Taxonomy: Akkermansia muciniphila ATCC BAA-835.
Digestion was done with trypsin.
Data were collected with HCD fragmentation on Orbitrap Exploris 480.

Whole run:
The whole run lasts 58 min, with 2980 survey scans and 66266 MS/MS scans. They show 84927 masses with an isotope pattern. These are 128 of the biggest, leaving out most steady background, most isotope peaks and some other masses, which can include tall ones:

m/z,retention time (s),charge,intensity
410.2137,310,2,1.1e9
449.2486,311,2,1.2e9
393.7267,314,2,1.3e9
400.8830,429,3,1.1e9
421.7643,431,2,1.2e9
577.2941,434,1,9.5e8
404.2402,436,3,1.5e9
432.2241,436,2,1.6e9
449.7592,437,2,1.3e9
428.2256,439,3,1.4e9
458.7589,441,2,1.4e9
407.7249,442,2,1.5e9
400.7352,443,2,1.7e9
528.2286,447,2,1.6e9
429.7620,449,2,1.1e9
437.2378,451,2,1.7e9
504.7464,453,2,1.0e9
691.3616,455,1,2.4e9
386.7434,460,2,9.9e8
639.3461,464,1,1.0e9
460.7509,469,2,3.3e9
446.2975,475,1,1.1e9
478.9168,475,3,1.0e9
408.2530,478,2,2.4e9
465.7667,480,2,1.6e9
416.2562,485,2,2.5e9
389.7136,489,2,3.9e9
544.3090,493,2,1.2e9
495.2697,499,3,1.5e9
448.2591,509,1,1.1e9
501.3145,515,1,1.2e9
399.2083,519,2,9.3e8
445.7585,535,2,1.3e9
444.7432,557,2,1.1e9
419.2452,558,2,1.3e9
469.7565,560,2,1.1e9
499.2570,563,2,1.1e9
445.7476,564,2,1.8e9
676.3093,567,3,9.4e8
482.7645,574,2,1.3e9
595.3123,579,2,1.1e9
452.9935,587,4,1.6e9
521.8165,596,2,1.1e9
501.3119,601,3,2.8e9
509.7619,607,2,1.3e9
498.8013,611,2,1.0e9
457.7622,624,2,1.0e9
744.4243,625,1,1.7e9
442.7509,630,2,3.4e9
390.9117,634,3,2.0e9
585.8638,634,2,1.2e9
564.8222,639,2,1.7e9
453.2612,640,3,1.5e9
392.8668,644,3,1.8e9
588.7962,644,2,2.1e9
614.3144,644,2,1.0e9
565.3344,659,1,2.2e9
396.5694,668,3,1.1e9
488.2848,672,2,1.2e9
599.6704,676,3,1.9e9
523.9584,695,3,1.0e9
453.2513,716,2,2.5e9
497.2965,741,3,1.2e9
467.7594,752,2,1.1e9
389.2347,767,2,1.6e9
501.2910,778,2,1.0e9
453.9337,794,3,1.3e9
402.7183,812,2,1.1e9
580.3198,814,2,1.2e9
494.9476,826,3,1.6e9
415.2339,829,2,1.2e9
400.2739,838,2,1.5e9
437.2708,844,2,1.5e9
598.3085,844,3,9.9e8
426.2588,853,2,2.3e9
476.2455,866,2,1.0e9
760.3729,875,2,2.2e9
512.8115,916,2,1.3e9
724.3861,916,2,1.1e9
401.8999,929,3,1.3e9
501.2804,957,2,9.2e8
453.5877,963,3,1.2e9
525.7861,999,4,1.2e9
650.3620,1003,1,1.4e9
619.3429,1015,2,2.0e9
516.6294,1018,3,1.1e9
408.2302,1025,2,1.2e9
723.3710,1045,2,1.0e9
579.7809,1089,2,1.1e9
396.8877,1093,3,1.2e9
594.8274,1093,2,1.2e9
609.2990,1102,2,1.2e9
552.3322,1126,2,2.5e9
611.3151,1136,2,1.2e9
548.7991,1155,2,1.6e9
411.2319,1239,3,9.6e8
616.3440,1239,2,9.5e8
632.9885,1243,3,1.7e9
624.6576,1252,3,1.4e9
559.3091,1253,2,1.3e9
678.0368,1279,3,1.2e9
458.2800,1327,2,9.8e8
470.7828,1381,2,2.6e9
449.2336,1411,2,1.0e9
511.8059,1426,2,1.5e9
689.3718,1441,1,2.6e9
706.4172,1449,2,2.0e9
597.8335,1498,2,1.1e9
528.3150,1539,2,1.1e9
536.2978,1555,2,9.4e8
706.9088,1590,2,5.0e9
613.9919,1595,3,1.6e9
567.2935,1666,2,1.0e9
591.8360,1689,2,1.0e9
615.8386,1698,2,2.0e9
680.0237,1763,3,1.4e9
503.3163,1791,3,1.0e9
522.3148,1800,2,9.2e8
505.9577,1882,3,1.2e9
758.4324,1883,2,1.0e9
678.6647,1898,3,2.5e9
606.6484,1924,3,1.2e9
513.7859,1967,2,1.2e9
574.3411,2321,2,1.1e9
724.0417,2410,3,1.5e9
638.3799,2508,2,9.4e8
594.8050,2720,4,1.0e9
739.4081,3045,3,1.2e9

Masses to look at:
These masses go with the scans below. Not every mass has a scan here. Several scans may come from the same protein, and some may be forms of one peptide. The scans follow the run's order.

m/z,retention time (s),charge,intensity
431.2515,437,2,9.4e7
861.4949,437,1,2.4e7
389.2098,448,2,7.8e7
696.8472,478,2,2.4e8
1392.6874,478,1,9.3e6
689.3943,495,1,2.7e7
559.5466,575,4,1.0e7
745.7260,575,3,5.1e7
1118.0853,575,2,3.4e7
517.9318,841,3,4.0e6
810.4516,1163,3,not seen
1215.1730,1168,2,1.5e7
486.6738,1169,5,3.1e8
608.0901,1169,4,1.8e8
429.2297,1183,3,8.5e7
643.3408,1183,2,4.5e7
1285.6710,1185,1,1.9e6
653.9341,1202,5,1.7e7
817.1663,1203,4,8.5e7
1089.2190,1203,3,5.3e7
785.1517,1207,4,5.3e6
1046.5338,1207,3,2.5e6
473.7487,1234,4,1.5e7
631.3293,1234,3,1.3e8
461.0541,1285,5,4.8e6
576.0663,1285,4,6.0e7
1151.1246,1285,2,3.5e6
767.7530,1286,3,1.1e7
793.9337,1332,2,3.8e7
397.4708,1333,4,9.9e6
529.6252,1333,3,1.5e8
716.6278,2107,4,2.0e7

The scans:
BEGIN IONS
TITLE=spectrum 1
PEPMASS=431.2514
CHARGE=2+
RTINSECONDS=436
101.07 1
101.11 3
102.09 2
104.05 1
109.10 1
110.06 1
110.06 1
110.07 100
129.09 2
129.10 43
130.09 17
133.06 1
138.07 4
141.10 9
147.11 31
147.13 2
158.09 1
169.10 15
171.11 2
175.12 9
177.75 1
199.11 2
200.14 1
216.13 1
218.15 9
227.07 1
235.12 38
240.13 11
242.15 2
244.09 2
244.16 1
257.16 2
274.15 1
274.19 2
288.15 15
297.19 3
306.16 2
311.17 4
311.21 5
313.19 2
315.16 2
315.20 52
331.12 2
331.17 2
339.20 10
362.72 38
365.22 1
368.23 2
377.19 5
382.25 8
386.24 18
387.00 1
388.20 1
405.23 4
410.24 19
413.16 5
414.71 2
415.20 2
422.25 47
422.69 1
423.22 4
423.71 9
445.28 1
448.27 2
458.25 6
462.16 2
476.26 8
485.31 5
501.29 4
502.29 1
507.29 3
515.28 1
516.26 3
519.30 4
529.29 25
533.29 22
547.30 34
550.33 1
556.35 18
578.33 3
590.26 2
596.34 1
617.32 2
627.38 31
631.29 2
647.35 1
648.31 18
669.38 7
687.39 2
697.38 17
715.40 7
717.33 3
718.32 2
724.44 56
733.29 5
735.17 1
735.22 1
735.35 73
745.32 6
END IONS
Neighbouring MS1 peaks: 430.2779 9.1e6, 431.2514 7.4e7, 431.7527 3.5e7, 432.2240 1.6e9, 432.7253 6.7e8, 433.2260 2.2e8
Proposed sequence: HPAAVAPAK
Confidence: confident, 99%
Source protein: Tetratricopeptide repeat protein (Amuc_0543, B2UP11)
Assigned peaks:
Imm-K: 101.11
Imm-H: 110.07
y1-H2O+: 129.10
y1-NH3+: 130.09
PA-CO internal: 141.10
y1+: 147.11
PA internal: 169.10
AV internal: 171.11
y2-H2O+: 200.14
y2+: 218.15
b2+: 235.12
PAA internal: 240.13
AAV internal: 242.15
b6++: 274.15
b3-H2O+: 288.15
y3-H2O+: 297.19
b3+: 306.16
AAVA internal: 313.19
y3+: 315.20
PAAV internal: 339.20
y8++: 362.72
y4-H2O+: 368.23
b4+: 377.19
y4+: 386.24
PAAVA internal: 410.24
precursor-H2O++: 422.25
a5+: 448.27
b5-H2O+: 458.25
b5+: 476.26
y5+: 485.31
PAAVAP internal: 507.29
a6+: 519.30
b6-H2O+: 529.29
b6+: 547.30
y6+: 556.35
y7+: 627.38
a8+: 687.39
b8-H2O+: 697.38
b8+: 715.40
y8+: 724.44
Further peaks fit a co-eluting peptide: KSDQMVR, charge 2, m/z 432.22; its peaks: y1+ 175.12, b2+ 216.13, y2+ 274.19, y3+ 405.23, y4+ 533.29, b5+ 590.26, y5+ 648.31, y6+ 735.35

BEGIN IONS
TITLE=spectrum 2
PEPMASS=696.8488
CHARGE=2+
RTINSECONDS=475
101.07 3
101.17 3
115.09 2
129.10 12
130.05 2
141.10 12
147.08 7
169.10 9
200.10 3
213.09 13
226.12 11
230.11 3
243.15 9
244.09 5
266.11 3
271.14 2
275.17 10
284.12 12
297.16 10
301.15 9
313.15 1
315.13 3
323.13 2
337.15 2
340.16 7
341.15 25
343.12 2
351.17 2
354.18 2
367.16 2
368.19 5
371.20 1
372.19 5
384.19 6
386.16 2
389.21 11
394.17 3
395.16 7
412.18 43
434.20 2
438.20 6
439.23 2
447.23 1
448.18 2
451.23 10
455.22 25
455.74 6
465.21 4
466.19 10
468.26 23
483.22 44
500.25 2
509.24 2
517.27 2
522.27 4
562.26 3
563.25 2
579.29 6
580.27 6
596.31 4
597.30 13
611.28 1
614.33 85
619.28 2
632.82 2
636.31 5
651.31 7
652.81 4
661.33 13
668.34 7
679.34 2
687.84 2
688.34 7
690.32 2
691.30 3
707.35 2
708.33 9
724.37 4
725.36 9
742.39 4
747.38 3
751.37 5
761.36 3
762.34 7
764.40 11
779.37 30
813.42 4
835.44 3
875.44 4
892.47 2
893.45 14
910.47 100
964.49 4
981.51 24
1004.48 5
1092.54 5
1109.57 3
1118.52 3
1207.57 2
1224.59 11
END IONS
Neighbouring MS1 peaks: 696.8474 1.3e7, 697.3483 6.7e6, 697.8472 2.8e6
Proposed sequence: APDQAPAQPQNKQ
Confidence: confident, 99%
Source protein: Tetratricopeptide repeat protein (Amuc_0543, B2UP11)
Assigned peaks:
Imm-Q: 101.07
y1-NH3+: 130.05
a2+: 141.10
y1+: 147.08
b2+: 169.10
QA internal: 200.10
PD internal: 213.09
QP internal: 226.12
NK internal: 243.15
DQ internal: 244.09
b3-H2O+: 266.11
y2+: 275.17
b3+: 284.12
QAP internal: 297.16
DQA internal: 315.13
PQN internal: 340.16
PDQ internal: 341.15
QPQ internal: 354.18
QAPA internal: 368.19
y3-H2O+: 371.20
y3-NH3+: 372.19
a4+: 384.19
y3+: 389.21
b4-NH3+: 395.16
b4+: 412.18
y8-NH3++: 447.23
a5+: 455.22
y8++: 455.74
b5-H2O+: 465.21
b5-NH3+: 466.19
PQNK internal: 468.26
b5+: 483.22
y4-NH3+: 500.25
PDQAP internal: 509.24
y4+: 517.27
PAQPQ internal: 522.27
b6-H2O+: 562.26
b6-NH3+: 563.25
b6+: 580.27
y5-NH3+: 597.30
y5+: 614.33
PAQPQN internal: 636.31
b7+: 651.31
y12-NH3++: 652.81
y12++: 661.33
precursor-H2O++: 687.84
precursor-NH3++: 688.34
y6-NH3+: 725.36
y6+: 742.39
a8+: 751.37
b8-H2O+: 761.36
b8-NH3+: 762.34
b8+: 779.37
y7+: 813.42
y8-NH3+: 893.45
y8+: 910.47
y9-NH3+: 964.49
y9+: 981.51
b10+: 1004.48
y10-NH3+: 1092.54
y10+: 1109.57
b11+: 1118.52
y11-NH3+: 1207.57
y11+: 1224.59

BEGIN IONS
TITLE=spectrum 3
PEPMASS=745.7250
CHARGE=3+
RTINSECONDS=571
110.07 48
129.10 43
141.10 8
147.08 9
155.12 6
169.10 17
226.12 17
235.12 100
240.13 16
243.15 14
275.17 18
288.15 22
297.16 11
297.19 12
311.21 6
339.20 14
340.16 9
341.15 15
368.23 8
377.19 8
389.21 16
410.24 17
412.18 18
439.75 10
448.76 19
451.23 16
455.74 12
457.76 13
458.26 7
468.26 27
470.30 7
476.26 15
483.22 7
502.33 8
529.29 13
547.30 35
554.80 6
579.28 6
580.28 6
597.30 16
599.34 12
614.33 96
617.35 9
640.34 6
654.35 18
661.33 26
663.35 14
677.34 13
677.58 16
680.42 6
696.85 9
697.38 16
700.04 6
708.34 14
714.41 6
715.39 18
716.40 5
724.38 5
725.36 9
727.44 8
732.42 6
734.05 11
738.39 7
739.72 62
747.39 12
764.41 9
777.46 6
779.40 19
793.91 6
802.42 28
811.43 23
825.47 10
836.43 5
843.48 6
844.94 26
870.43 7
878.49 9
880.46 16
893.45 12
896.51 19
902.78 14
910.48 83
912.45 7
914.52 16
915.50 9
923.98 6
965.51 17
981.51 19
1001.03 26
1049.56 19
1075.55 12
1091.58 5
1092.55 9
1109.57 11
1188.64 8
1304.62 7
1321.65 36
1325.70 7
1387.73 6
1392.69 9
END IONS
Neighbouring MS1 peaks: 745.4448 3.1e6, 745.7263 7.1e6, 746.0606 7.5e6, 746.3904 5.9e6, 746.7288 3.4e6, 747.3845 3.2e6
Against scan 2, the neutral mass is about 842.47 Da heavier. The peaks in common include that scan's y2+, y3+, y5+, y8+, y8++, y9+, y10+ and y12++. Moved by the same mass: scan 2's b5+ to 1325.70 (b14+ here).
Proposed sequence: HPAAVAPAKAPDQAPAQPQNKQ
Confidence: confident, 99%
Source protein: Tetratricopeptide repeat protein (Amuc_0543, B2UP11)
Assigned peaks:
Imm-H: 110.07
PA-CO internal: 141.10
y1+: 147.08
PA internal: 169.10
QP internal: 226.12
b2+: 235.12
PAA internal: 240.13
NK internal: 243.15
y2+: 275.17
b3-H2O+: 288.15
QAP internal: 297.16
PAK internal: 297.19
PAAV internal: 339.20
PQN internal: 340.16
PDQ internal: 341.15
b4+: 377.19
y3+: 389.21
PAAVA internal: 410.24
APDQ internal: 412.18
b10-H2O++: 448.76
y8++: 455.74
b10++: 457.76
PQNK internal: 468.26
b5+: 476.26
b6-H2O+: 529.29
b6+: 547.30
b12-H2O++: 554.80
PDQAPA internal: 580.28
y5-NH3+: 597.30
y5+: 614.33
b14-H2O++: 654.35
y12++: 661.33
b14++: 663.35
y13++: 696.85
b8-H2O+: 697.38
y21+++: 700.04
b8+: 715.39
y6-NH3+: 725.36
b16-H2O++: 738.39
precursor-H2O+++: 739.72
b16++: 747.39
b17-H2O++: 802.42
b17++: 811.43
b9-H2O+: 825.47
y16-NH3++: 836.43
b9+: 843.48
y16++: 844.94
y17++: 880.46
y8-NH3+: 893.45
b10-H2O+: 896.51
y8+: 910.48
b10+: 914.52
b19++: 923.98
y19++: 965.51
y9+: 981.51
y20++: 1001.03
y21++: 1049.56
y10-NH3+: 1092.55
y10+: 1109.57
y12-NH3+: 1304.62
y12+: 1321.65
b14+: 1325.70
y13+: 1392.69

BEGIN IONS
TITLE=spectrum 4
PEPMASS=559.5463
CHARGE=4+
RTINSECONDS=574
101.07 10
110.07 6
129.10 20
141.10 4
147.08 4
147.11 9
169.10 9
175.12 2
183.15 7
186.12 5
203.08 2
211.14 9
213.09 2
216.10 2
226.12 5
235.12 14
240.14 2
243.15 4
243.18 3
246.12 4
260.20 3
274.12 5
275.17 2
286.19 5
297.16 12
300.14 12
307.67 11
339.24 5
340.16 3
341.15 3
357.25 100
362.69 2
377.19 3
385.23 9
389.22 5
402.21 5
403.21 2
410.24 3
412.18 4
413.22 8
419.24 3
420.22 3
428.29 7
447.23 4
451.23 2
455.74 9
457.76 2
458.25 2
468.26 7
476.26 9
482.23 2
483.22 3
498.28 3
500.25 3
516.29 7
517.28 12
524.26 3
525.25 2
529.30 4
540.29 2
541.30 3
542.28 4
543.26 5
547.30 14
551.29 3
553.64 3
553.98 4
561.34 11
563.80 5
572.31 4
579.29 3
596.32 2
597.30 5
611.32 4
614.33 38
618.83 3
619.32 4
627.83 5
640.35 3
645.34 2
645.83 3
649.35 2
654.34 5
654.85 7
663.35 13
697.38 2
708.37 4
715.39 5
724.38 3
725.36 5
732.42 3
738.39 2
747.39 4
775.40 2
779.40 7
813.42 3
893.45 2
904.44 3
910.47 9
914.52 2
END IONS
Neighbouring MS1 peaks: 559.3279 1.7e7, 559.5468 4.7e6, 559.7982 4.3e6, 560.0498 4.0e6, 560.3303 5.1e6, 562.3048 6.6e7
Same neutral mass as scan 3, in a different charge state and at about the same time. The peaks in common include scan 3's b14++, b16++, y1+, y2+, y3+, y5+, y8+ and y8++.
Proposed sequence: HPAAVAPAKAPDQAPAQPQNKQ
Confidence: confident, 99%
Source protein: Tetratricopeptide repeat protein (Amuc_0543, B2UP11)
Assigned peaks:
Imm-Q: 101.07
Imm-H: 110.07
y1+: 147.08
b2+: 235.12
PAA internal: 240.14
y2+: 275.17
QAP internal: 297.16
y5++: 307.67
PQN internal: 340.16
PDQ internal: 341.15
b4+: 377.19
y3+: 389.22
PAAVA internal: 410.24
APDQ internal: 412.18
y8-NH3++: 447.23
y8++: 455.74
b10++: 457.76
b5-H2O+: 458.25
PQNK internal: 468.26
b5+: 476.26
y4+: 517.28
b6+: 547.30
b12++: 563.80
y5-NH3+: 597.30
y5+: 614.33
b13-H2O++: 618.83
b13-NH3++: 619.32
b13++: 627.83
b20+++: 654.34
b14-NH3++: 654.85
b14++: 663.35
b8-H2O+: 697.38
b8+: 715.39
y6-NH3+: 725.36
b16-H2O++: 738.39
b16++: 747.39
y7+: 813.42
y8-NH3+: 893.45
y8+: 910.47
b10+: 914.52

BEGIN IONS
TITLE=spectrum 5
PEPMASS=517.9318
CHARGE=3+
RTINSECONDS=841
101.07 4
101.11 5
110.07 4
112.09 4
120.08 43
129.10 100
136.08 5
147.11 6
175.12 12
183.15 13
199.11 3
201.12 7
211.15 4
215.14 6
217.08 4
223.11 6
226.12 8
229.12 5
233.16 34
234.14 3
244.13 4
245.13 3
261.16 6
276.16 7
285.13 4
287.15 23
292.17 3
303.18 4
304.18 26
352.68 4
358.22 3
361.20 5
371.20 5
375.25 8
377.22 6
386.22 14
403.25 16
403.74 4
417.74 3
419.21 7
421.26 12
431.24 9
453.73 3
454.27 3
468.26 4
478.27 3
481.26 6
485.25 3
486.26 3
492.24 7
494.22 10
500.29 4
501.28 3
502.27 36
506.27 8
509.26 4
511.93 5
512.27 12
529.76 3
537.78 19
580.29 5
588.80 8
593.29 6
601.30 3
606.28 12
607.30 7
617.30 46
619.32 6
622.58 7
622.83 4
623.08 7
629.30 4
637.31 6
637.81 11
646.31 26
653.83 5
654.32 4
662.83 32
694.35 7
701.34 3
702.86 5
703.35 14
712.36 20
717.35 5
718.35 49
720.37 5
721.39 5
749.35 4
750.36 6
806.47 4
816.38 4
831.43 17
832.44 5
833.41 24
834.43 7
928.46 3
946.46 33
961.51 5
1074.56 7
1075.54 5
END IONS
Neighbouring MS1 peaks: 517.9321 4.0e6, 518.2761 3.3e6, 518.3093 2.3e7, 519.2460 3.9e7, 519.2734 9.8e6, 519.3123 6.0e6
Proposed sequence: FIDTNKNLNDTTR
Confidence: confident, 99%
Source protein: Uncharacterized protein (Amuc_2153, B2UPT3)
Assigned peaks:
Imm-K: 101.11
Imm-R-NH3: 112.09
Imm-F: 120.08
y1+: 175.12
a2+: 233.16
b2+: 261.16
y3+: 377.22
y8++: 481.26
y4+: 492.24
precursor-H2O+++: 511.93
y9-NH3++: 529.76
y10-NH3++: 580.29
y10++: 588.80
y5+: 606.28
y11-H2O++: 637.31
y11-NH3++: 637.81
y11++: 646.31
y12-NH3++: 694.35
y6-H2O+: 701.34
y12++: 702.86
b7-NH3+: 816.38
b7+: 833.41
y8+: 961.51
y9+: 1075.54

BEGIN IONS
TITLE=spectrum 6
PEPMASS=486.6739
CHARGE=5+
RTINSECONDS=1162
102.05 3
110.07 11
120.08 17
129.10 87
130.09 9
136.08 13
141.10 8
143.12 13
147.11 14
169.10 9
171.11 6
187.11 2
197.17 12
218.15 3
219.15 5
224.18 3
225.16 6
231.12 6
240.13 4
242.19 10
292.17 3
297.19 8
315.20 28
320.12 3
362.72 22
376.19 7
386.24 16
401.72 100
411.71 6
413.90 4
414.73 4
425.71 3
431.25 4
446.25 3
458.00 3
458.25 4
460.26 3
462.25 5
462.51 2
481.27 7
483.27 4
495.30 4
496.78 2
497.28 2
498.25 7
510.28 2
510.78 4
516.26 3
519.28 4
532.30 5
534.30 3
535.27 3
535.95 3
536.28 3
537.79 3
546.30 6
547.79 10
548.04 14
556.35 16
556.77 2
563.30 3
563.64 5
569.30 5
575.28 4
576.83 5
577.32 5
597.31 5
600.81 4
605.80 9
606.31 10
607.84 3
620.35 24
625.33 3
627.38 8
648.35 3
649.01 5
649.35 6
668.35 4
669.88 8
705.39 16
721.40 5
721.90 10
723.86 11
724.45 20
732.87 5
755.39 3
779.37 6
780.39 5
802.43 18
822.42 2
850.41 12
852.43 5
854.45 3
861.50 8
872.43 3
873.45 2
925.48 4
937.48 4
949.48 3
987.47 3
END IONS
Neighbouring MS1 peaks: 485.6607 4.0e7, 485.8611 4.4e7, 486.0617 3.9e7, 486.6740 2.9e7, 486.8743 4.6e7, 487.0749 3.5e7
Relative to scan 1, the neutral mass is about 1567.84 Da heavier. Shared peaks include scan 1's y1+, y2+, y3+, y4+, y6+, y7+ and y8++.
Proposed sequence: KLPAKYDGFAVSYKHPAAVAPAK
Confidence: confident, 99%
Source protein: Tetratricopeptide repeat protein (Amuc_0543, B2UP11)
Assigned peaks:
Imm-H: 110.07
Imm-F: 120.08
y1-H2O+: 129.10
y1-NH3+: 130.09
Imm-Y: 136.08
y1+: 147.11
y2+: 218.15
b2-H2O+: 224.18
b2-NH3+: 225.16
PAA internal: 240.13
b2+: 242.19
y3-H2O+: 297.19
y3+: 315.20
DGF internal: 320.12
y8++: 362.72
y4+: 386.24
y12+++: 413.90
y9++: 431.25
PAKY internal: 460.26
precursor-NH3^5: 483.27
y10++: 495.30
b9++: 510.78
SYKH internal: 516.26
b10-NH3++: 537.79
b10++: 546.30
y6+: 556.35
b15+++: 569.30
PAKYD internal: 575.28
y11++: 576.83
y12++: 620.35
b17+++: 625.33
y7+: 627.38
b18+++: 649.01
b18+++ iso1: 649.35
y13++: 669.88
y9+: 861.50
y18-H2O++: 937.48

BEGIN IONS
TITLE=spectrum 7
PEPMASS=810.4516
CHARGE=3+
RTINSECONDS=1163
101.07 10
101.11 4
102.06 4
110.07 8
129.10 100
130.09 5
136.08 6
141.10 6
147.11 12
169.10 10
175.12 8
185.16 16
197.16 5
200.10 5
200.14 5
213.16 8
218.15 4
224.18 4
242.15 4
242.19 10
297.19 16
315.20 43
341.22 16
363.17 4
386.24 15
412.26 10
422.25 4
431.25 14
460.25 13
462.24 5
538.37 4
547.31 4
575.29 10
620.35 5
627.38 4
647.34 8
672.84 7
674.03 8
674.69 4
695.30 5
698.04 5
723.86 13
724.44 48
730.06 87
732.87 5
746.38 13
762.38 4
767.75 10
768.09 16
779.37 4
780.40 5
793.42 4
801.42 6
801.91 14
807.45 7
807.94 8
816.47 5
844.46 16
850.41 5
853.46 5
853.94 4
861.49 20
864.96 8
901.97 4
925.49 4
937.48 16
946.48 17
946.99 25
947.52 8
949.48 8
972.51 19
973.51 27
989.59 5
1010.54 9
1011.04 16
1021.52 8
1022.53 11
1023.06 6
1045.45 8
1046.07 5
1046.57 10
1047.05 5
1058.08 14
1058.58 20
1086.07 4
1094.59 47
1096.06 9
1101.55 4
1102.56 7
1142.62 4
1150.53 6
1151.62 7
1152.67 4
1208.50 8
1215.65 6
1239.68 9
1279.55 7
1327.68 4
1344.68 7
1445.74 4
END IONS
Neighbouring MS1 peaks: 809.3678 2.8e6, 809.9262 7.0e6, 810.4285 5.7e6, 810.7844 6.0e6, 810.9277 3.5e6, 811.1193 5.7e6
The same neutral mass as scan 6, at another charge and at about the same time. Recurring here: scan 6's y1+, y2+, y3+, y4+, y7+, y9+, y9++ and y12++.
Proposed sequence: KLPAKYDGFAVSYKHPAAVAPAK
Confidence: confident, 99%
Source protein: Tetratricopeptide repeat protein (Amuc_0543, B2UP11)
Assigned peaks:
a1+: 101.11
Imm-H: 110.07
y1-H2O+: 129.10
y1-NH3+: 130.09
Imm-Y: 136.08
y1+: 147.11
y2-H2O+: 200.14
y2+: 218.15
b2-H2O+: 224.18
AAV internal: 242.15
b2+: 242.19
y3-H2O+: 297.19
y3+: 315.20
y4+: 386.24
y9++: 431.25
PAKY internal: 460.25
b5+: 538.37
y12++: 620.35
y7+: 627.38
y8+: 724.44
y21+++: 730.06
y22+++: 767.75
y22+++ iso1: 768.09
y16++: 807.45
y16++ iso1: 807.94
b7+: 816.47
y9-NH3+: 844.46
b15++: 853.46
y9+: 861.49
y17++: 864.96
b16++: 901.97
b17++: 937.48
y18++: 946.48
y18++ iso1: 946.99
y10+: 989.59
y19++: 1010.54
y20++: 1046.07
y20++ iso1: 1046.57
b20++: 1058.08
b20++ iso1: 1058.58
y21-NH3++: 1086.07
y21++: 1094.59
y22-NH3++: 1142.62
y11+: 1152.67
y12+: 1239.68

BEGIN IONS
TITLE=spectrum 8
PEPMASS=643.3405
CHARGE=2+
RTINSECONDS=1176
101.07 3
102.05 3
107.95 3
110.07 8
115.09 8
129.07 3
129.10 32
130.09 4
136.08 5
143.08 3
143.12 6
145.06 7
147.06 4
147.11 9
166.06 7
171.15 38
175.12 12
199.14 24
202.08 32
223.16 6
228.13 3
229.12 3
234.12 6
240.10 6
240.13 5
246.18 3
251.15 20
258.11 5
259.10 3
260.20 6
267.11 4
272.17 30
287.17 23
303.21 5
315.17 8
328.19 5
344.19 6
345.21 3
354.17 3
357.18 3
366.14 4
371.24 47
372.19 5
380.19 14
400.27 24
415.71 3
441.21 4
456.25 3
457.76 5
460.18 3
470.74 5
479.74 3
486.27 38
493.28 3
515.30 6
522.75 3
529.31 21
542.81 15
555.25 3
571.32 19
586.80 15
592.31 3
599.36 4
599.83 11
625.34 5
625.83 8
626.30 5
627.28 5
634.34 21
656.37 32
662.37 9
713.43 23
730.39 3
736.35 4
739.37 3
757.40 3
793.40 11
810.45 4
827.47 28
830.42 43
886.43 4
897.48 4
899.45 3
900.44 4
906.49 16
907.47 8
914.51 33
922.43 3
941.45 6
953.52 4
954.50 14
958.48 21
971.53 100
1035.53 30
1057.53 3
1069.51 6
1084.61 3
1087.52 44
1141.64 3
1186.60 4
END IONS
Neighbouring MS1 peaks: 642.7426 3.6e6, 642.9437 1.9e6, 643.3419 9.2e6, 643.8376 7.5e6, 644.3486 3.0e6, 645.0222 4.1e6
Proposed sequence: LHELMFPDRK
Confidence: confident, 99%
Source protein: Tetratricopeptide repeat protein (Amuc_0543, B2UP11)
Assigned peaks:
Imm-E: 102.05
Imm-H: 110.07
y1-H2O+: 129.10
y1-NH3+: 130.09
y1+: 147.11
a2+: 223.16
b2+: 251.15
y2+: 303.21
b3+: 380.19
b4+: 493.28
y4+: 515.30
y9++: 586.80
precursor-H2O++: 634.34
y5+: 662.37
y6+: 793.40
y7+: 906.49
y8+: 1035.53

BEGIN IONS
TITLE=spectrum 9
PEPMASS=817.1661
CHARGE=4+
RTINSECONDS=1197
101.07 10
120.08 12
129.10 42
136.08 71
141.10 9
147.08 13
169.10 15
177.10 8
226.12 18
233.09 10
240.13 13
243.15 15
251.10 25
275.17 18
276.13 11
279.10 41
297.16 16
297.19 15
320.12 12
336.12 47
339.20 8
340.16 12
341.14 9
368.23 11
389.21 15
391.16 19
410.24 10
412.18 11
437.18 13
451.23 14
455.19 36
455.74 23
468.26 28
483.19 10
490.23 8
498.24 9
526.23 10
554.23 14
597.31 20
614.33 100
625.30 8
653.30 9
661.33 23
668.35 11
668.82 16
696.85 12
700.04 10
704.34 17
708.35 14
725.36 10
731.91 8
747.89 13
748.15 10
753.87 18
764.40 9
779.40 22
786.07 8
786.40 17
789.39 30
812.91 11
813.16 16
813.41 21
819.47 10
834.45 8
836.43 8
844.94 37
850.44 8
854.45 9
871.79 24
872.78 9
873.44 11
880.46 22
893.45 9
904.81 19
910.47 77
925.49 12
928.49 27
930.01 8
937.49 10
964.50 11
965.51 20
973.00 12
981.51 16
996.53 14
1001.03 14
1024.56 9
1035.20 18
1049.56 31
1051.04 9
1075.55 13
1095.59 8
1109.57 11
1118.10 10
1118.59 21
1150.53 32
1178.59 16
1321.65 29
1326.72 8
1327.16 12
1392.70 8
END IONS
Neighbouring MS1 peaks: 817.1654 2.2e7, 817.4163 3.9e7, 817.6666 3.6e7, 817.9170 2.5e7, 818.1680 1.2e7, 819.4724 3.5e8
Compared with scan 4, the neutral mass is about 1030.48 Da heavier. Shared peaks include that scan's y1+, y2+, y3+, y5+, y7+, y8+ and y8++. Moved by the same mass, divided by the ion's charge: scan 4's b10++ to 973.00 (b19++ here), b14++ to 1178.59 (b23++ here).
Proposed sequence: YDGFAVSYKHPAAVAPAKAPDQAPAQPQNKQ
Confidence: confident, 99%
Source protein: Tetratricopeptide repeat protein (Amuc_0543, B2UP11)
Assigned peaks:
Imm-Q: 101.07
Imm-F: 120.08
Imm-Y: 136.08
PA-CO internal: 141.10
y1+: 147.08
PA internal: 169.10
QP internal: 226.12
PAA internal: 240.13
NK internal: 243.15
a2+: 251.10
y2+: 275.17
GFA internal: 276.13
b2+: 279.10
QAP internal: 297.16
PAK internal: 297.19
DGF internal: 320.12
b3+: 336.12
PAAV internal: 339.20
PQN internal: 340.16
PDQ internal: 341.14
APAK internal: 368.23
y3+: 389.21
DGFA internal: 391.16
PAAVA internal: 410.24
APDQ internal: 412.18
a4+: 455.19
y8++: 455.74
PQNK internal: 468.26
b4+: 483.19
a5+: 526.23
b5+: 554.23
y5+: 614.33
a6+: 625.30
b6+: 653.30
y12++: 661.33
b12++: 668.82
y13++: 696.85
y21+++: 700.04
b13++: 704.34
y6-NH3+: 725.36
b14++: 753.87
b23+++: 786.07
b23+++ iso1: 786.40
b15++: 789.39
precursor-NH3++++: 812.91
precursor-NH3++++ iso1: 813.16
y7+: 813.41
y16-NH3++: 836.43
y16++: 844.94
y25+++: 871.79
b17++: 873.44
y17++: 880.46
y8-NH3+: 893.45
y26+++: 904.81
y8+: 910.47
y27+++: 928.49
y19++: 965.51
b19++: 973.00
y9+: 981.51
y29+++: 996.53
y20++: 1001.03
y21++: 1049.56
y10+: 1109.57
b10-H2O+: 1150.53
b23++: 1178.59
y12+: 1321.65
y13+: 1392.70

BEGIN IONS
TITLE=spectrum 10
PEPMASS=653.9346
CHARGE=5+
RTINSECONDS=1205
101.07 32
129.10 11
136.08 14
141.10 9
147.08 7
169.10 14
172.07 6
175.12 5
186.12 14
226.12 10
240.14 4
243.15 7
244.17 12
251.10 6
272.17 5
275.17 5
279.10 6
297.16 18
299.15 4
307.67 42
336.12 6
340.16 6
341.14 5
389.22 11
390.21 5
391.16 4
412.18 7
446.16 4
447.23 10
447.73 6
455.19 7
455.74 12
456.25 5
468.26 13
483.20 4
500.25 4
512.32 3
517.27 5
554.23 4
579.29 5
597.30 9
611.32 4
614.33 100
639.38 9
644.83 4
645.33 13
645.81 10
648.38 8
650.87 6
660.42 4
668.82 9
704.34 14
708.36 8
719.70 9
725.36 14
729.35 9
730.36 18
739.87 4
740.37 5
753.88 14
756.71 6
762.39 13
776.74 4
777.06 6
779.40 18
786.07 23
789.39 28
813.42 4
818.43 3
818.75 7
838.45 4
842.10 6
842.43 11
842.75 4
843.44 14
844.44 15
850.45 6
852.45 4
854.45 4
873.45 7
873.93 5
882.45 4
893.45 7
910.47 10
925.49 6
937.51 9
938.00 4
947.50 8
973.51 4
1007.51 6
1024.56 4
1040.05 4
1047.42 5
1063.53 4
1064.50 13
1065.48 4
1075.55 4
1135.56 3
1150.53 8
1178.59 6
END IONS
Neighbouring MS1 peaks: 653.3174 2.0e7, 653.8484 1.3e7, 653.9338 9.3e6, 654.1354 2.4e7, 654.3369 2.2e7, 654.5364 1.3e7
Same neutral mass as scan 9, at another charge and at about the same time. Shared peaks include scan 9's b23+++, y1+, y2+, y3+, y5+, y7+, y8+ and y8++.
Proposed sequence: YDGFAVSYKHPAAVAPAKAPDQAPAQPQNKQ
Confidence: confident, 99%
Source protein: Tetratricopeptide repeat protein (Amuc_0543, B2UP11)
Assigned peaks:
Imm-Q: 101.07
Imm-Y: 136.08
PA-CO internal: 141.10
y1+: 147.08
PA internal: 169.10
QP internal: 226.12
PAA internal: 240.14
NK internal: 243.15
a2+: 251.10
y2+: 275.17
b2+: 279.10
QAP internal: 297.16
y5-NH3++: 299.15
y5++: 307.67
b3+: 336.12
PQN internal: 340.16
PDQ internal: 341.14
y3+: 389.22
APDQ internal: 412.18
y8-NH3++: 447.23
y8++: 455.74
PQNK internal: 468.26
y4-NH3+: 500.25
y4+: 517.27
b5+: 554.23
y5-NH3+: 597.30
y5+: 614.33
b12++: 668.82
b13++: 704.34
b21+++: 719.70
y6-NH3+: 725.36
b14++: 753.88
b22+++: 762.39
b23+++: 786.07
b15++: 789.39
y7+: 813.42
b25+++: 842.10
b25+++ iso1: 842.43
b17++: 873.45
y8-NH3+: 893.45
y8+: 910.47
b10-H2O+: 1150.53
b23++: 1178.59

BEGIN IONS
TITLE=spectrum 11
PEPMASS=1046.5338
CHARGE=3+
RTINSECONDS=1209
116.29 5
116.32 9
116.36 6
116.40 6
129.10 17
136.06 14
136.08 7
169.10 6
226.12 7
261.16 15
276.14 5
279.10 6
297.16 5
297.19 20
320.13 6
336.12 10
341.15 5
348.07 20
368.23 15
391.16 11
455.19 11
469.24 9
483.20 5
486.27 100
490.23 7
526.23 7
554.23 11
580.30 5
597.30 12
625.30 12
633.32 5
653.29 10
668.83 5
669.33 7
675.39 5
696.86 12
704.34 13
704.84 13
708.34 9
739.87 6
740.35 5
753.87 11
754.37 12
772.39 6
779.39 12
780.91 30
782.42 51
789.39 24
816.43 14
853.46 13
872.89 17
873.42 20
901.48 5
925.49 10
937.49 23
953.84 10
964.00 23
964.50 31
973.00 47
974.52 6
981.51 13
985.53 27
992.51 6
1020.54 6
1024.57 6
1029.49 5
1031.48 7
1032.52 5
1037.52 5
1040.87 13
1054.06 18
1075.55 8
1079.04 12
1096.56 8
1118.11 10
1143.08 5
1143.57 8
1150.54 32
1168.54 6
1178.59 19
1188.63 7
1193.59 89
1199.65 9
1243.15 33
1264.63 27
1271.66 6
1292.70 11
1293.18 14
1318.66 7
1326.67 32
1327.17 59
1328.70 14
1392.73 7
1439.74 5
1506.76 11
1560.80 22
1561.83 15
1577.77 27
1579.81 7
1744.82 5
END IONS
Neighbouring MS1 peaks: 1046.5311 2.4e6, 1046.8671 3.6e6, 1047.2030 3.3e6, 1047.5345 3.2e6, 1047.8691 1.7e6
Relative to scan 9, this peptide measures about 128.06 Da lighter. Recurring here: scan 9's b5+, b6+, b12++, b13++, b14++, b15++, b19++ and b23++. Moved by the same mass: scan 9's y3+ to 261.16 (y2+ here), y5+ to 486.27 (y4+ here), y8+ to 782.42 (y7+ here), y9+ to 853.46 (y8+ here), y10+ to 981.51 (y9+ here).
Proposed sequence: YDGFAVSYKHPAAVAPAKAPDQAPAQPQNK
Confidence: confident, 99%
Source protein: Tetratricopeptide repeat protein (Amuc_0543, B2UP11)
Assigned peaks:
y1-H2O+: 129.10
Imm-Y: 136.08
PA internal: 169.10
QP internal: 226.12
y2+: 261.16
GFA internal: 276.14
b2+: 279.10
QAP internal: 297.16
PAK internal: 297.19
b3+: 336.12
PDQ internal: 341.15
APAK internal: 368.23
DGFA internal: 391.16
y4-NH3+: 469.24
y4+: 486.27
a5+: 526.23
b5+: 554.23
y11++: 597.30
a6+: 625.30
b6+: 653.29
b12++: 668.83
b12++ iso1: 669.33
y13++: 696.86
b13++: 704.34
b13++ iso1: 704.84
b14++: 753.87
b14++ iso1: 754.37
y15-NH3++: 772.39
y15++: 780.91
y7+: 782.42
b15++: 789.39
y16++: 816.43
y8+: 853.46
y18++: 901.48
b18++: 937.49
y28+++: 953.84
b19-H2O++: 964.00
y9-NH3+: 964.50
b19++: 973.00
y9+: 981.51
y20++: 985.53
b9+: 1031.48
precursor-NH3+++: 1040.87
y21++: 1054.06
b21++: 1079.04
y22++: 1118.11
b22++: 1143.08
b10-H2O+: 1150.54
b10+: 1168.54
b23++: 1178.59
y11+: 1193.59
y23++: 1199.65
y24++: 1243.15
y12+: 1264.63
y25++: 1292.70
b26++: 1326.67
b26++ iso1: 1327.17
y13+: 1392.73
b14+: 1506.76
y15+: 1560.80
b15+: 1577.77

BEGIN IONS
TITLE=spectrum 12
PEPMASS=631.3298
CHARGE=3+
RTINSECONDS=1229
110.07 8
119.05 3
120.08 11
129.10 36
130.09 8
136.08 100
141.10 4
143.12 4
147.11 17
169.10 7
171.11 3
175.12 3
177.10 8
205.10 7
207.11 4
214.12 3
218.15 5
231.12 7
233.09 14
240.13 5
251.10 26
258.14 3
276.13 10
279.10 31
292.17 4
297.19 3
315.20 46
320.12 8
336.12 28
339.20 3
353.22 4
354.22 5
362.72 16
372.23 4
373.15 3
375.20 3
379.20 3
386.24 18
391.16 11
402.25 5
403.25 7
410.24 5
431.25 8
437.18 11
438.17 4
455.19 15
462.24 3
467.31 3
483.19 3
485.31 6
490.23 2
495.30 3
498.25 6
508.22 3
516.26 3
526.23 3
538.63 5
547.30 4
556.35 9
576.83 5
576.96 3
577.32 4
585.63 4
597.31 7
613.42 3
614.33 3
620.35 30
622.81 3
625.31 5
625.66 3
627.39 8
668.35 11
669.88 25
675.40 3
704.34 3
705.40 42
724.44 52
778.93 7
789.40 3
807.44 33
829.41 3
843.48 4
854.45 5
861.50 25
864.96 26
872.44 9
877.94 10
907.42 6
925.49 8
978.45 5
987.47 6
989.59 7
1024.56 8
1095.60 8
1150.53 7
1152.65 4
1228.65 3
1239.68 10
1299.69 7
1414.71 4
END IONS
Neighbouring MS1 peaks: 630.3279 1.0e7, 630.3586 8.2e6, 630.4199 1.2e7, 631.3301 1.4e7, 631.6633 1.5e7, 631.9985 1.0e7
Against scan 7, this peptide measures about 537.37 Da lighter. Shared peaks include that scan's y9+, y9++, y10+, y11+, y12+, y12++, y16++ and y17++. Moved by the same mass, divided by the ion's charge: scan 7's b7+ to 279.10 (b2+ here), b20++ to 789.40 (b15++ here).
Proposed sequence: YDGFAVSYKHPAAVAPAK
Confidence: confident, 99%
Source protein: Tetratricopeptide repeat protein (Amuc_0543, B2UP11)
Assigned peaks:
Imm-H: 110.07
Imm-F: 120.08
y1-H2O+: 129.10
y1-NH3+: 130.09
Imm-Y: 136.08
PA-CO internal: 141.10
AV-CO internal: 143.12
y1+: 147.11
PA internal: 169.10
AV internal: 171.11
GF-CO internal: 177.10
GF internal: 205.10
y2+: 218.15
PAA internal: 240.13
a2+: 251.10
AVS internal: 258.14
GFA internal: 276.13
b2+: 279.10
YK internal: 292.17
y3-H2O+: 297.19
y3+: 315.20
DGF internal: 320.12
b3+: 336.12
PAAV internal: 339.20
y8++: 362.72
GFAV internal: 375.20
SYK internal: 379.20
y4+: 386.24
DGFA internal: 391.16
PAAVA internal: 410.24
y9++: 431.25
a4+: 455.19
b4+: 483.19
y5+: 485.31
y10++: 495.30
y16+++: 538.63
y6+: 556.35
y11++: 576.83
y12++: 620.35
precursor-NH3+++: 625.66
y7+: 627.39
y13++: 669.88
b13++: 704.34
y14++: 705.40
y8+: 724.44
y15++: 778.93
b15++: 789.40
y16++: 807.44
b16-NH3++: 829.41
y9+: 861.50
y17++: 864.96
y10+: 989.59
b10-H2O+: 1150.53
y11+: 1152.65
y12+: 1239.68

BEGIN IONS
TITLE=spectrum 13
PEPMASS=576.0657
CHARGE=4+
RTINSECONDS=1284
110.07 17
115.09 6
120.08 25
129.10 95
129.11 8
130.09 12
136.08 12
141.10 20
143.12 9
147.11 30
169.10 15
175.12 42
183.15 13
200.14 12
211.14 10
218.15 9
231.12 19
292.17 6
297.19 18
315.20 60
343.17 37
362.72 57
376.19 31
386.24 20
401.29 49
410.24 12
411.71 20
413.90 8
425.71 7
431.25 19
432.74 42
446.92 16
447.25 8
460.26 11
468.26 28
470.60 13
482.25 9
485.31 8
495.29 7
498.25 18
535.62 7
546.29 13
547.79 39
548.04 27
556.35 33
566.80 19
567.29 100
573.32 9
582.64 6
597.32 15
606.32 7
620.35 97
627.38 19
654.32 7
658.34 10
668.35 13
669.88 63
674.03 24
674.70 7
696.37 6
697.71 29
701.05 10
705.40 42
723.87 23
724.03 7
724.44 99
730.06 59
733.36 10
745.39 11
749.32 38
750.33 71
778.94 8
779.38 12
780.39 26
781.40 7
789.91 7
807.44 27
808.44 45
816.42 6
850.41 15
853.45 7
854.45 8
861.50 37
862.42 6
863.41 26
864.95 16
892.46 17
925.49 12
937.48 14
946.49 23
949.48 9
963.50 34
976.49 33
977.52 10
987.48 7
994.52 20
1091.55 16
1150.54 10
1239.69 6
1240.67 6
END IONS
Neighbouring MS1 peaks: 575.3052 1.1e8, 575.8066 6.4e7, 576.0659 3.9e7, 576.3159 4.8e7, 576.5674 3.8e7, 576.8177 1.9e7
Compared with scan 7, the neutral mass is about 128.10 Da lighter. The peaks in common include that scan's y9+, y9++, y12+, y12++, y16++, y17++, y18++ and y21+++.
Proposed sequence: LPAKYDGFAVSYKHPAAVAPAK
Confidence: confident, 99%
Source protein: Tetratricopeptide repeat protein (Amuc_0543, B2UP11)
Assigned peaks:
Imm-H: 110.07
Imm-F: 120.08
y1-H2O+: 129.10
y1-NH3+: 130.09
Imm-Y: 136.08
PA-CO internal: 141.10
y1+: 147.11
PA internal: 169.10
a2+: 183.15
y2-H2O+: 200.14
b2+: 211.14
y2+: 218.15
KY internal: 292.17
y3-H2O+: 297.19
y3+: 315.20
y8++: 362.72
y4+: 386.24
PAAVA internal: 410.24
y12+++: 413.90
y9++: 431.25
y13+++: 446.92
PAKY internal: 460.26
y14+++: 470.60
b9++: 482.25
y5+: 485.31
y10++: 495.29
y21++++: 547.79
y21++++ iso1: 548.04
y6+: 556.35
b16+++: 582.64
b17+++: 606.32
y12++: 620.35
y7+: 627.38
y13++: 669.88
y19+++: 674.03
y20+++: 697.71
y14++: 705.40
y8+: 724.44
y21+++: 730.06
b7+: 745.39
y15++: 778.94
y16++: 807.44
y9+: 861.50
y17++: 864.95
b8+: 892.46
y18-H2O++: 937.48
y18++: 946.49
b9+: 963.50
y12+: 1239.69

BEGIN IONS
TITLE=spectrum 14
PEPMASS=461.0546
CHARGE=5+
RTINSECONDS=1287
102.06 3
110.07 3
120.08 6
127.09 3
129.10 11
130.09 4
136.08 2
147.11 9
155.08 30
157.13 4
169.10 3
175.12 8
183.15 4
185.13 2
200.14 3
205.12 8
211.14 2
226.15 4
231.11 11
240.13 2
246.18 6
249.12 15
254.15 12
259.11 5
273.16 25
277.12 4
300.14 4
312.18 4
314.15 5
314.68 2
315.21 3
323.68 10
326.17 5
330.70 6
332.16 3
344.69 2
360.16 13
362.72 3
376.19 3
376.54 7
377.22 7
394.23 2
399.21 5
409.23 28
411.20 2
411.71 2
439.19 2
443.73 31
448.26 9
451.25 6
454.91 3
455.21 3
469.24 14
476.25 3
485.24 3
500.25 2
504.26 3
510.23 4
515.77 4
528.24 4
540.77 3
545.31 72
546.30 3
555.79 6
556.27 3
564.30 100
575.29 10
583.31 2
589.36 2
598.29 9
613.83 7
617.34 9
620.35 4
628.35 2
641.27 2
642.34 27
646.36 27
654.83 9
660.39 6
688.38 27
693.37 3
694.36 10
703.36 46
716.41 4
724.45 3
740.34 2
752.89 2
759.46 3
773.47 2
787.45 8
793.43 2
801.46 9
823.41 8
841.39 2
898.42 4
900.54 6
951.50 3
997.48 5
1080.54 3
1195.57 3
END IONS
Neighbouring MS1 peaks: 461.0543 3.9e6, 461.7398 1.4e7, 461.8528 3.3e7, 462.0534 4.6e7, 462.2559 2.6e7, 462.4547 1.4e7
Same neutral mass as scan 13, in a different charge state and at about the same time. Shared peaks include scan 13's b2+, y1+, y3+, y8++ and y12++.
Proposed sequence: LPAKYDGFAVSYKHPAAVAPAK
Confidence: fairly confident, 90%
Source protein: Tetratricopeptide repeat protein (Amuc_0543, B2UP11)
Assigned peaks:
Imm-H: 110.07
Imm-F: 120.08
y1-H2O+: 129.10
y1-NH3+: 130.09
Imm-Y: 136.08
y1+: 147.11
a2+: 183.15
y2-H2O+: 200.14
b2+: 211.14
y3+: 315.21
b6++: 344.69
y8++: 362.72
b11++: 575.29
y12++: 620.35
b6+: 688.38
Further peaks fit a co-eluting peptide: IASRPYIVPLDEKEEGVPHR, charge 5, m/z 461.85; its peaks: y1+ 175.12, b2+ 185.13, y2+ 312.18, y3+ 409.23, b7+ 801.46, y7+ 823.41, y8+ 951.50, y9+ 1080.54, y10+ 1195.57

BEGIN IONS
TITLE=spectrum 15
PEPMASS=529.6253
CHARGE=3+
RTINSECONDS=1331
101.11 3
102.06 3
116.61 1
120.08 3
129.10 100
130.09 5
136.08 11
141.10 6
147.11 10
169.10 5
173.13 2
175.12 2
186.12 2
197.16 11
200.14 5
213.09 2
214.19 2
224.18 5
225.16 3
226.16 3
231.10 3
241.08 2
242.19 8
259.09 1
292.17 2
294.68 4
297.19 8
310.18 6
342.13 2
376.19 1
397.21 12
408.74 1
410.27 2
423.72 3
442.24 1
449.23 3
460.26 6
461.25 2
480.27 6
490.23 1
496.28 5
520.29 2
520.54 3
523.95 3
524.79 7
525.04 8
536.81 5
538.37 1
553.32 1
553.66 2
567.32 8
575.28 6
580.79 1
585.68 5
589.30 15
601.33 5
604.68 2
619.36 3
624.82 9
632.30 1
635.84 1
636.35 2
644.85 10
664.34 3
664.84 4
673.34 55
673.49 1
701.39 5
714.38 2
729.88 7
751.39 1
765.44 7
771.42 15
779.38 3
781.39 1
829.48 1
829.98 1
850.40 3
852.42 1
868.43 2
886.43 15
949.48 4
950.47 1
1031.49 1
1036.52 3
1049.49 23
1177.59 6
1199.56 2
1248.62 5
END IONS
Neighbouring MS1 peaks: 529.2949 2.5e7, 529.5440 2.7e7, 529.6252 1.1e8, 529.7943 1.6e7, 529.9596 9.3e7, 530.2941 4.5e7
Relative to scan 7, this peptide measures about 842.48 Da lighter. Recurring here: that scan's b2+, b5+ and y1+. Moved by the same mass, divided by the ion's charge: that scan's y12+ to 397.21 (y3+ here), y19++ to 589.30 (y10++ here), y20++ to 624.82 (y11++ here), y21++ to 673.34 (y12++ here), y21+++ to 449.23 (y12+++ here).
Proposed sequence: KLPAKYDGFAVSYK
Confidence: confident, 99%
Source protein: Tetratricopeptide repeat protein (Amuc_0543, B2UP11)
Assigned peaks:
a1+: 101.11
Imm-F: 120.08
y1-H2O+: 129.10
y1-NH3+: 130.09
Imm-Y: 136.08
PA-CO internal: 141.10
y1+: 147.11
PA internal: 169.10
AK internal: 200.14
a2+: 214.19
b2-H2O+: 224.18
b2-NH3+: 225.16
b2+: 242.19
y2-H2O+: 292.17
PAK internal: 297.19
y2+: 310.18
y3+: 397.21
b7++: 408.74
b4+: 410.27
y12+++: 449.23
PAKY internal: 460.26
y4+: 496.28
precursor-NH3+++: 523.95
b5+: 538.37
y5+: 567.32
PAKYD internal: 575.28
y10-NH3++: 580.79
y10++: 589.30
y11++: 624.82
y12-H2O++: 664.34
y12-H2O++ iso1: 664.84
y12++: 673.34
y6+: 714.38
y13++: 729.88
y8+: 886.43
y9-H2O+: 1031.49
y9+: 1049.49
y10+: 1177.59
y11+: 1248.62

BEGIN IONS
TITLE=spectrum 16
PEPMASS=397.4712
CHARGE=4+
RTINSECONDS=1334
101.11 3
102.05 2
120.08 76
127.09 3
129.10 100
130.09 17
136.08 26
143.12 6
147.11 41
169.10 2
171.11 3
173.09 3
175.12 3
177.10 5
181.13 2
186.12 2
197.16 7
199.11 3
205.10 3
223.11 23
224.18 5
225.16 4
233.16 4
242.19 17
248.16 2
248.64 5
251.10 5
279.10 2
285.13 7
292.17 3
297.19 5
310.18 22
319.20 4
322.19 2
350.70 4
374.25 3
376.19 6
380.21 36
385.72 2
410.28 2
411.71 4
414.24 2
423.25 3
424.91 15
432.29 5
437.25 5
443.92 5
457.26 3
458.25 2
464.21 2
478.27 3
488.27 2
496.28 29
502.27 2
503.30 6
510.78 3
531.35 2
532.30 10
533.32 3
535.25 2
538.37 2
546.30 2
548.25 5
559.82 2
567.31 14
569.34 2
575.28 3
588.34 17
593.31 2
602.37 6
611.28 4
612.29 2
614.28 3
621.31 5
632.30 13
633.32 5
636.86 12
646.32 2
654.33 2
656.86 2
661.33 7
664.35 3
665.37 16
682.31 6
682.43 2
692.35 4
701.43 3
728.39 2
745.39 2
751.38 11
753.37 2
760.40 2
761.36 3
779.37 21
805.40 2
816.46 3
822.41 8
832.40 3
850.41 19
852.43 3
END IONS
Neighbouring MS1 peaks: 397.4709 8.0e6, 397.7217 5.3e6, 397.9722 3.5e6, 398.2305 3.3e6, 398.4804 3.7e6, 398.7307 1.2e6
The same neutral mass as scan 15, in a different charge state and at about the same time. Recurring here: scan 15's b2+, b4+, b5+, y1+, y2+, y4+ and y5+.
Proposed sequence: KLPAKYDGFAVSYK
Confidence: confident, 99%
Source protein: Tetratricopeptide repeat protein (Amuc_0543, B2UP11)
Assigned peaks:
a1+: 101.11
Imm-F: 120.08
y1-H2O+: 129.10
y1-NH3+: 130.09
Imm-Y: 136.08
y1+: 147.11
y3++: 199.11
b2-H2O+: 224.18
b2-NH3+: 225.16
b2+: 242.19
y4++: 248.64
y2-H2O+: 292.17
PAK internal: 297.19
y2+: 310.18
b4+: 410.28
b8++: 437.25
KYDG internal: 464.21
y4-H2O+: 478.27
y4+: 496.28
b9-NH3++: 502.27
b9++: 510.78
b5+: 538.37
b10++: 546.30
y5+: 567.31
PAKYD internal: 575.28
PAKYDG internal: 632.30
b6+: 701.43
b7+: 816.46

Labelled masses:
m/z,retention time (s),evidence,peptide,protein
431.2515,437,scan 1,HPAAVAPAK,Tetratricopeptide repeat protein (B2UP11)
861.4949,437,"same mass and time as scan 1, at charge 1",HPAAVAPAK,Tetratricopeptide repeat protein (B2UP11)
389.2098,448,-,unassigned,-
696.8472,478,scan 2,APDQAPAQPQNKQ,Tetratricopeptide repeat protein (B2UP11)
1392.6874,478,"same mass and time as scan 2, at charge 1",APDQAPAQPQNKQ,Tetratricopeptide repeat protein (B2UP11)
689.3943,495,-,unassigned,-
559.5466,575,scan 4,HPAAVAPAKAPDQAPAQPQNKQ,Tetratricopeptide repeat protein (B2UP11)
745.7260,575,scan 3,HPAAVAPAKAPDQAPAQPQNKQ,Tetratricopeptide repeat protein (B2UP11)
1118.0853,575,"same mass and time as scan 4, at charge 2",HPAAVAPAKAPDQAPAQPQNKQ,Tetratricopeptide repeat protein (B2UP11)
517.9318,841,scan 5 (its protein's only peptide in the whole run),FIDTNKNLNDTTR,Uncharacterized protein (B2UPT3) (rests on one peptide)
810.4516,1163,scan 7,KLPAKYDGFAVSYKHPAAVAPAK,Tetratricopeptide repeat protein (B2UP11)
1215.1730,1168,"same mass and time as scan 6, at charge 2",KLPAKYDGFAVSYKHPAAVAPAK,Tetratricopeptide repeat protein (B2UP11)
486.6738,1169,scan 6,KLPAKYDGFAVSYKHPAAVAPAK,Tetratricopeptide repeat protein (B2UP11)
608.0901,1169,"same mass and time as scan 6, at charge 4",KLPAKYDGFAVSYKHPAAVAPAK,Tetratricopeptide repeat protein (B2UP11)
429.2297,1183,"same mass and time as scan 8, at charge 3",LHELMFPDRK,Tetratricopeptide repeat protein (B2UP11)
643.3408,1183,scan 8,LHELMFPDRK,Tetratricopeptide repeat protein (B2UP11)
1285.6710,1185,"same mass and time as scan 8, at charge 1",LHELMFPDRK,Tetratricopeptide repeat protein (B2UP11)
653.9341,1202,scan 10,YDGFAVSYKHPAAVAPAKAPDQAPAQPQNKQ,Tetratricopeptide repeat protein (B2UP11)
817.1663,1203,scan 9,YDGFAVSYKHPAAVAPAKAPDQAPAQPQNKQ,Tetratricopeptide repeat protein (B2UP11)
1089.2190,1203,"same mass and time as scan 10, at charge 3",YDGFAVSYKHPAAVAPAKAPDQAPAQPQNKQ,Tetratricopeptide repeat protein (B2UP11)
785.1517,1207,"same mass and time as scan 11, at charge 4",YDGFAVSYKHPAAVAPAKAPDQAPAQPQNK,Tetratricopeptide repeat protein (B2UP11)
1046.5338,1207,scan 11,YDGFAVSYKHPAAVAPAKAPDQAPAQPQNK,Tetratricopeptide repeat protein (B2UP11)
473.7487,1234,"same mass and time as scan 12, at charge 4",YDGFAVSYKHPAAVAPAK,Tetratricopeptide repeat protein (B2UP11)
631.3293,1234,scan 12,YDGFAVSYKHPAAVAPAK,Tetratricopeptide repeat protein (B2UP11)
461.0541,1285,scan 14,LPAKYDGFAVSYKHPAAVAPAK,Tetratricopeptide repeat protein (B2UP11)
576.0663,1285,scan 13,LPAKYDGFAVSYKHPAAVAPAK,Tetratricopeptide repeat protein (B2UP11)
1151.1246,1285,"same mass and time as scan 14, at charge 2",LPAKYDGFAVSYKHPAAVAPAK,Tetratricopeptide repeat protein (B2UP11)
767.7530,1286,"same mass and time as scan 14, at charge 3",LPAKYDGFAVSYKHPAAVAPAK,Tetratricopeptide repeat protein (B2UP11)
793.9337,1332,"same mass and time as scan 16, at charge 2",KLPAKYDGFAVSYK,Tetratricopeptide repeat protein (B2UP11)
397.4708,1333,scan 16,KLPAKYDGFAVSYK,Tetratricopeptide repeat protein (B2UP11)
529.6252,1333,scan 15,KLPAKYDGFAVSYK,Tetratricopeptide repeat protein (B2UP11)
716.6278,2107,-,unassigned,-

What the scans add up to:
- Scans 1, 2, 3, 4, 6, 7, 8, 9, 10, 11, 12, 13, 14, 15 and 16: 10 peptides of Tetratricopeptide repeat protein (Amuc_0543, B2UP11). These scans cover residues 296-340 of its 340 residues.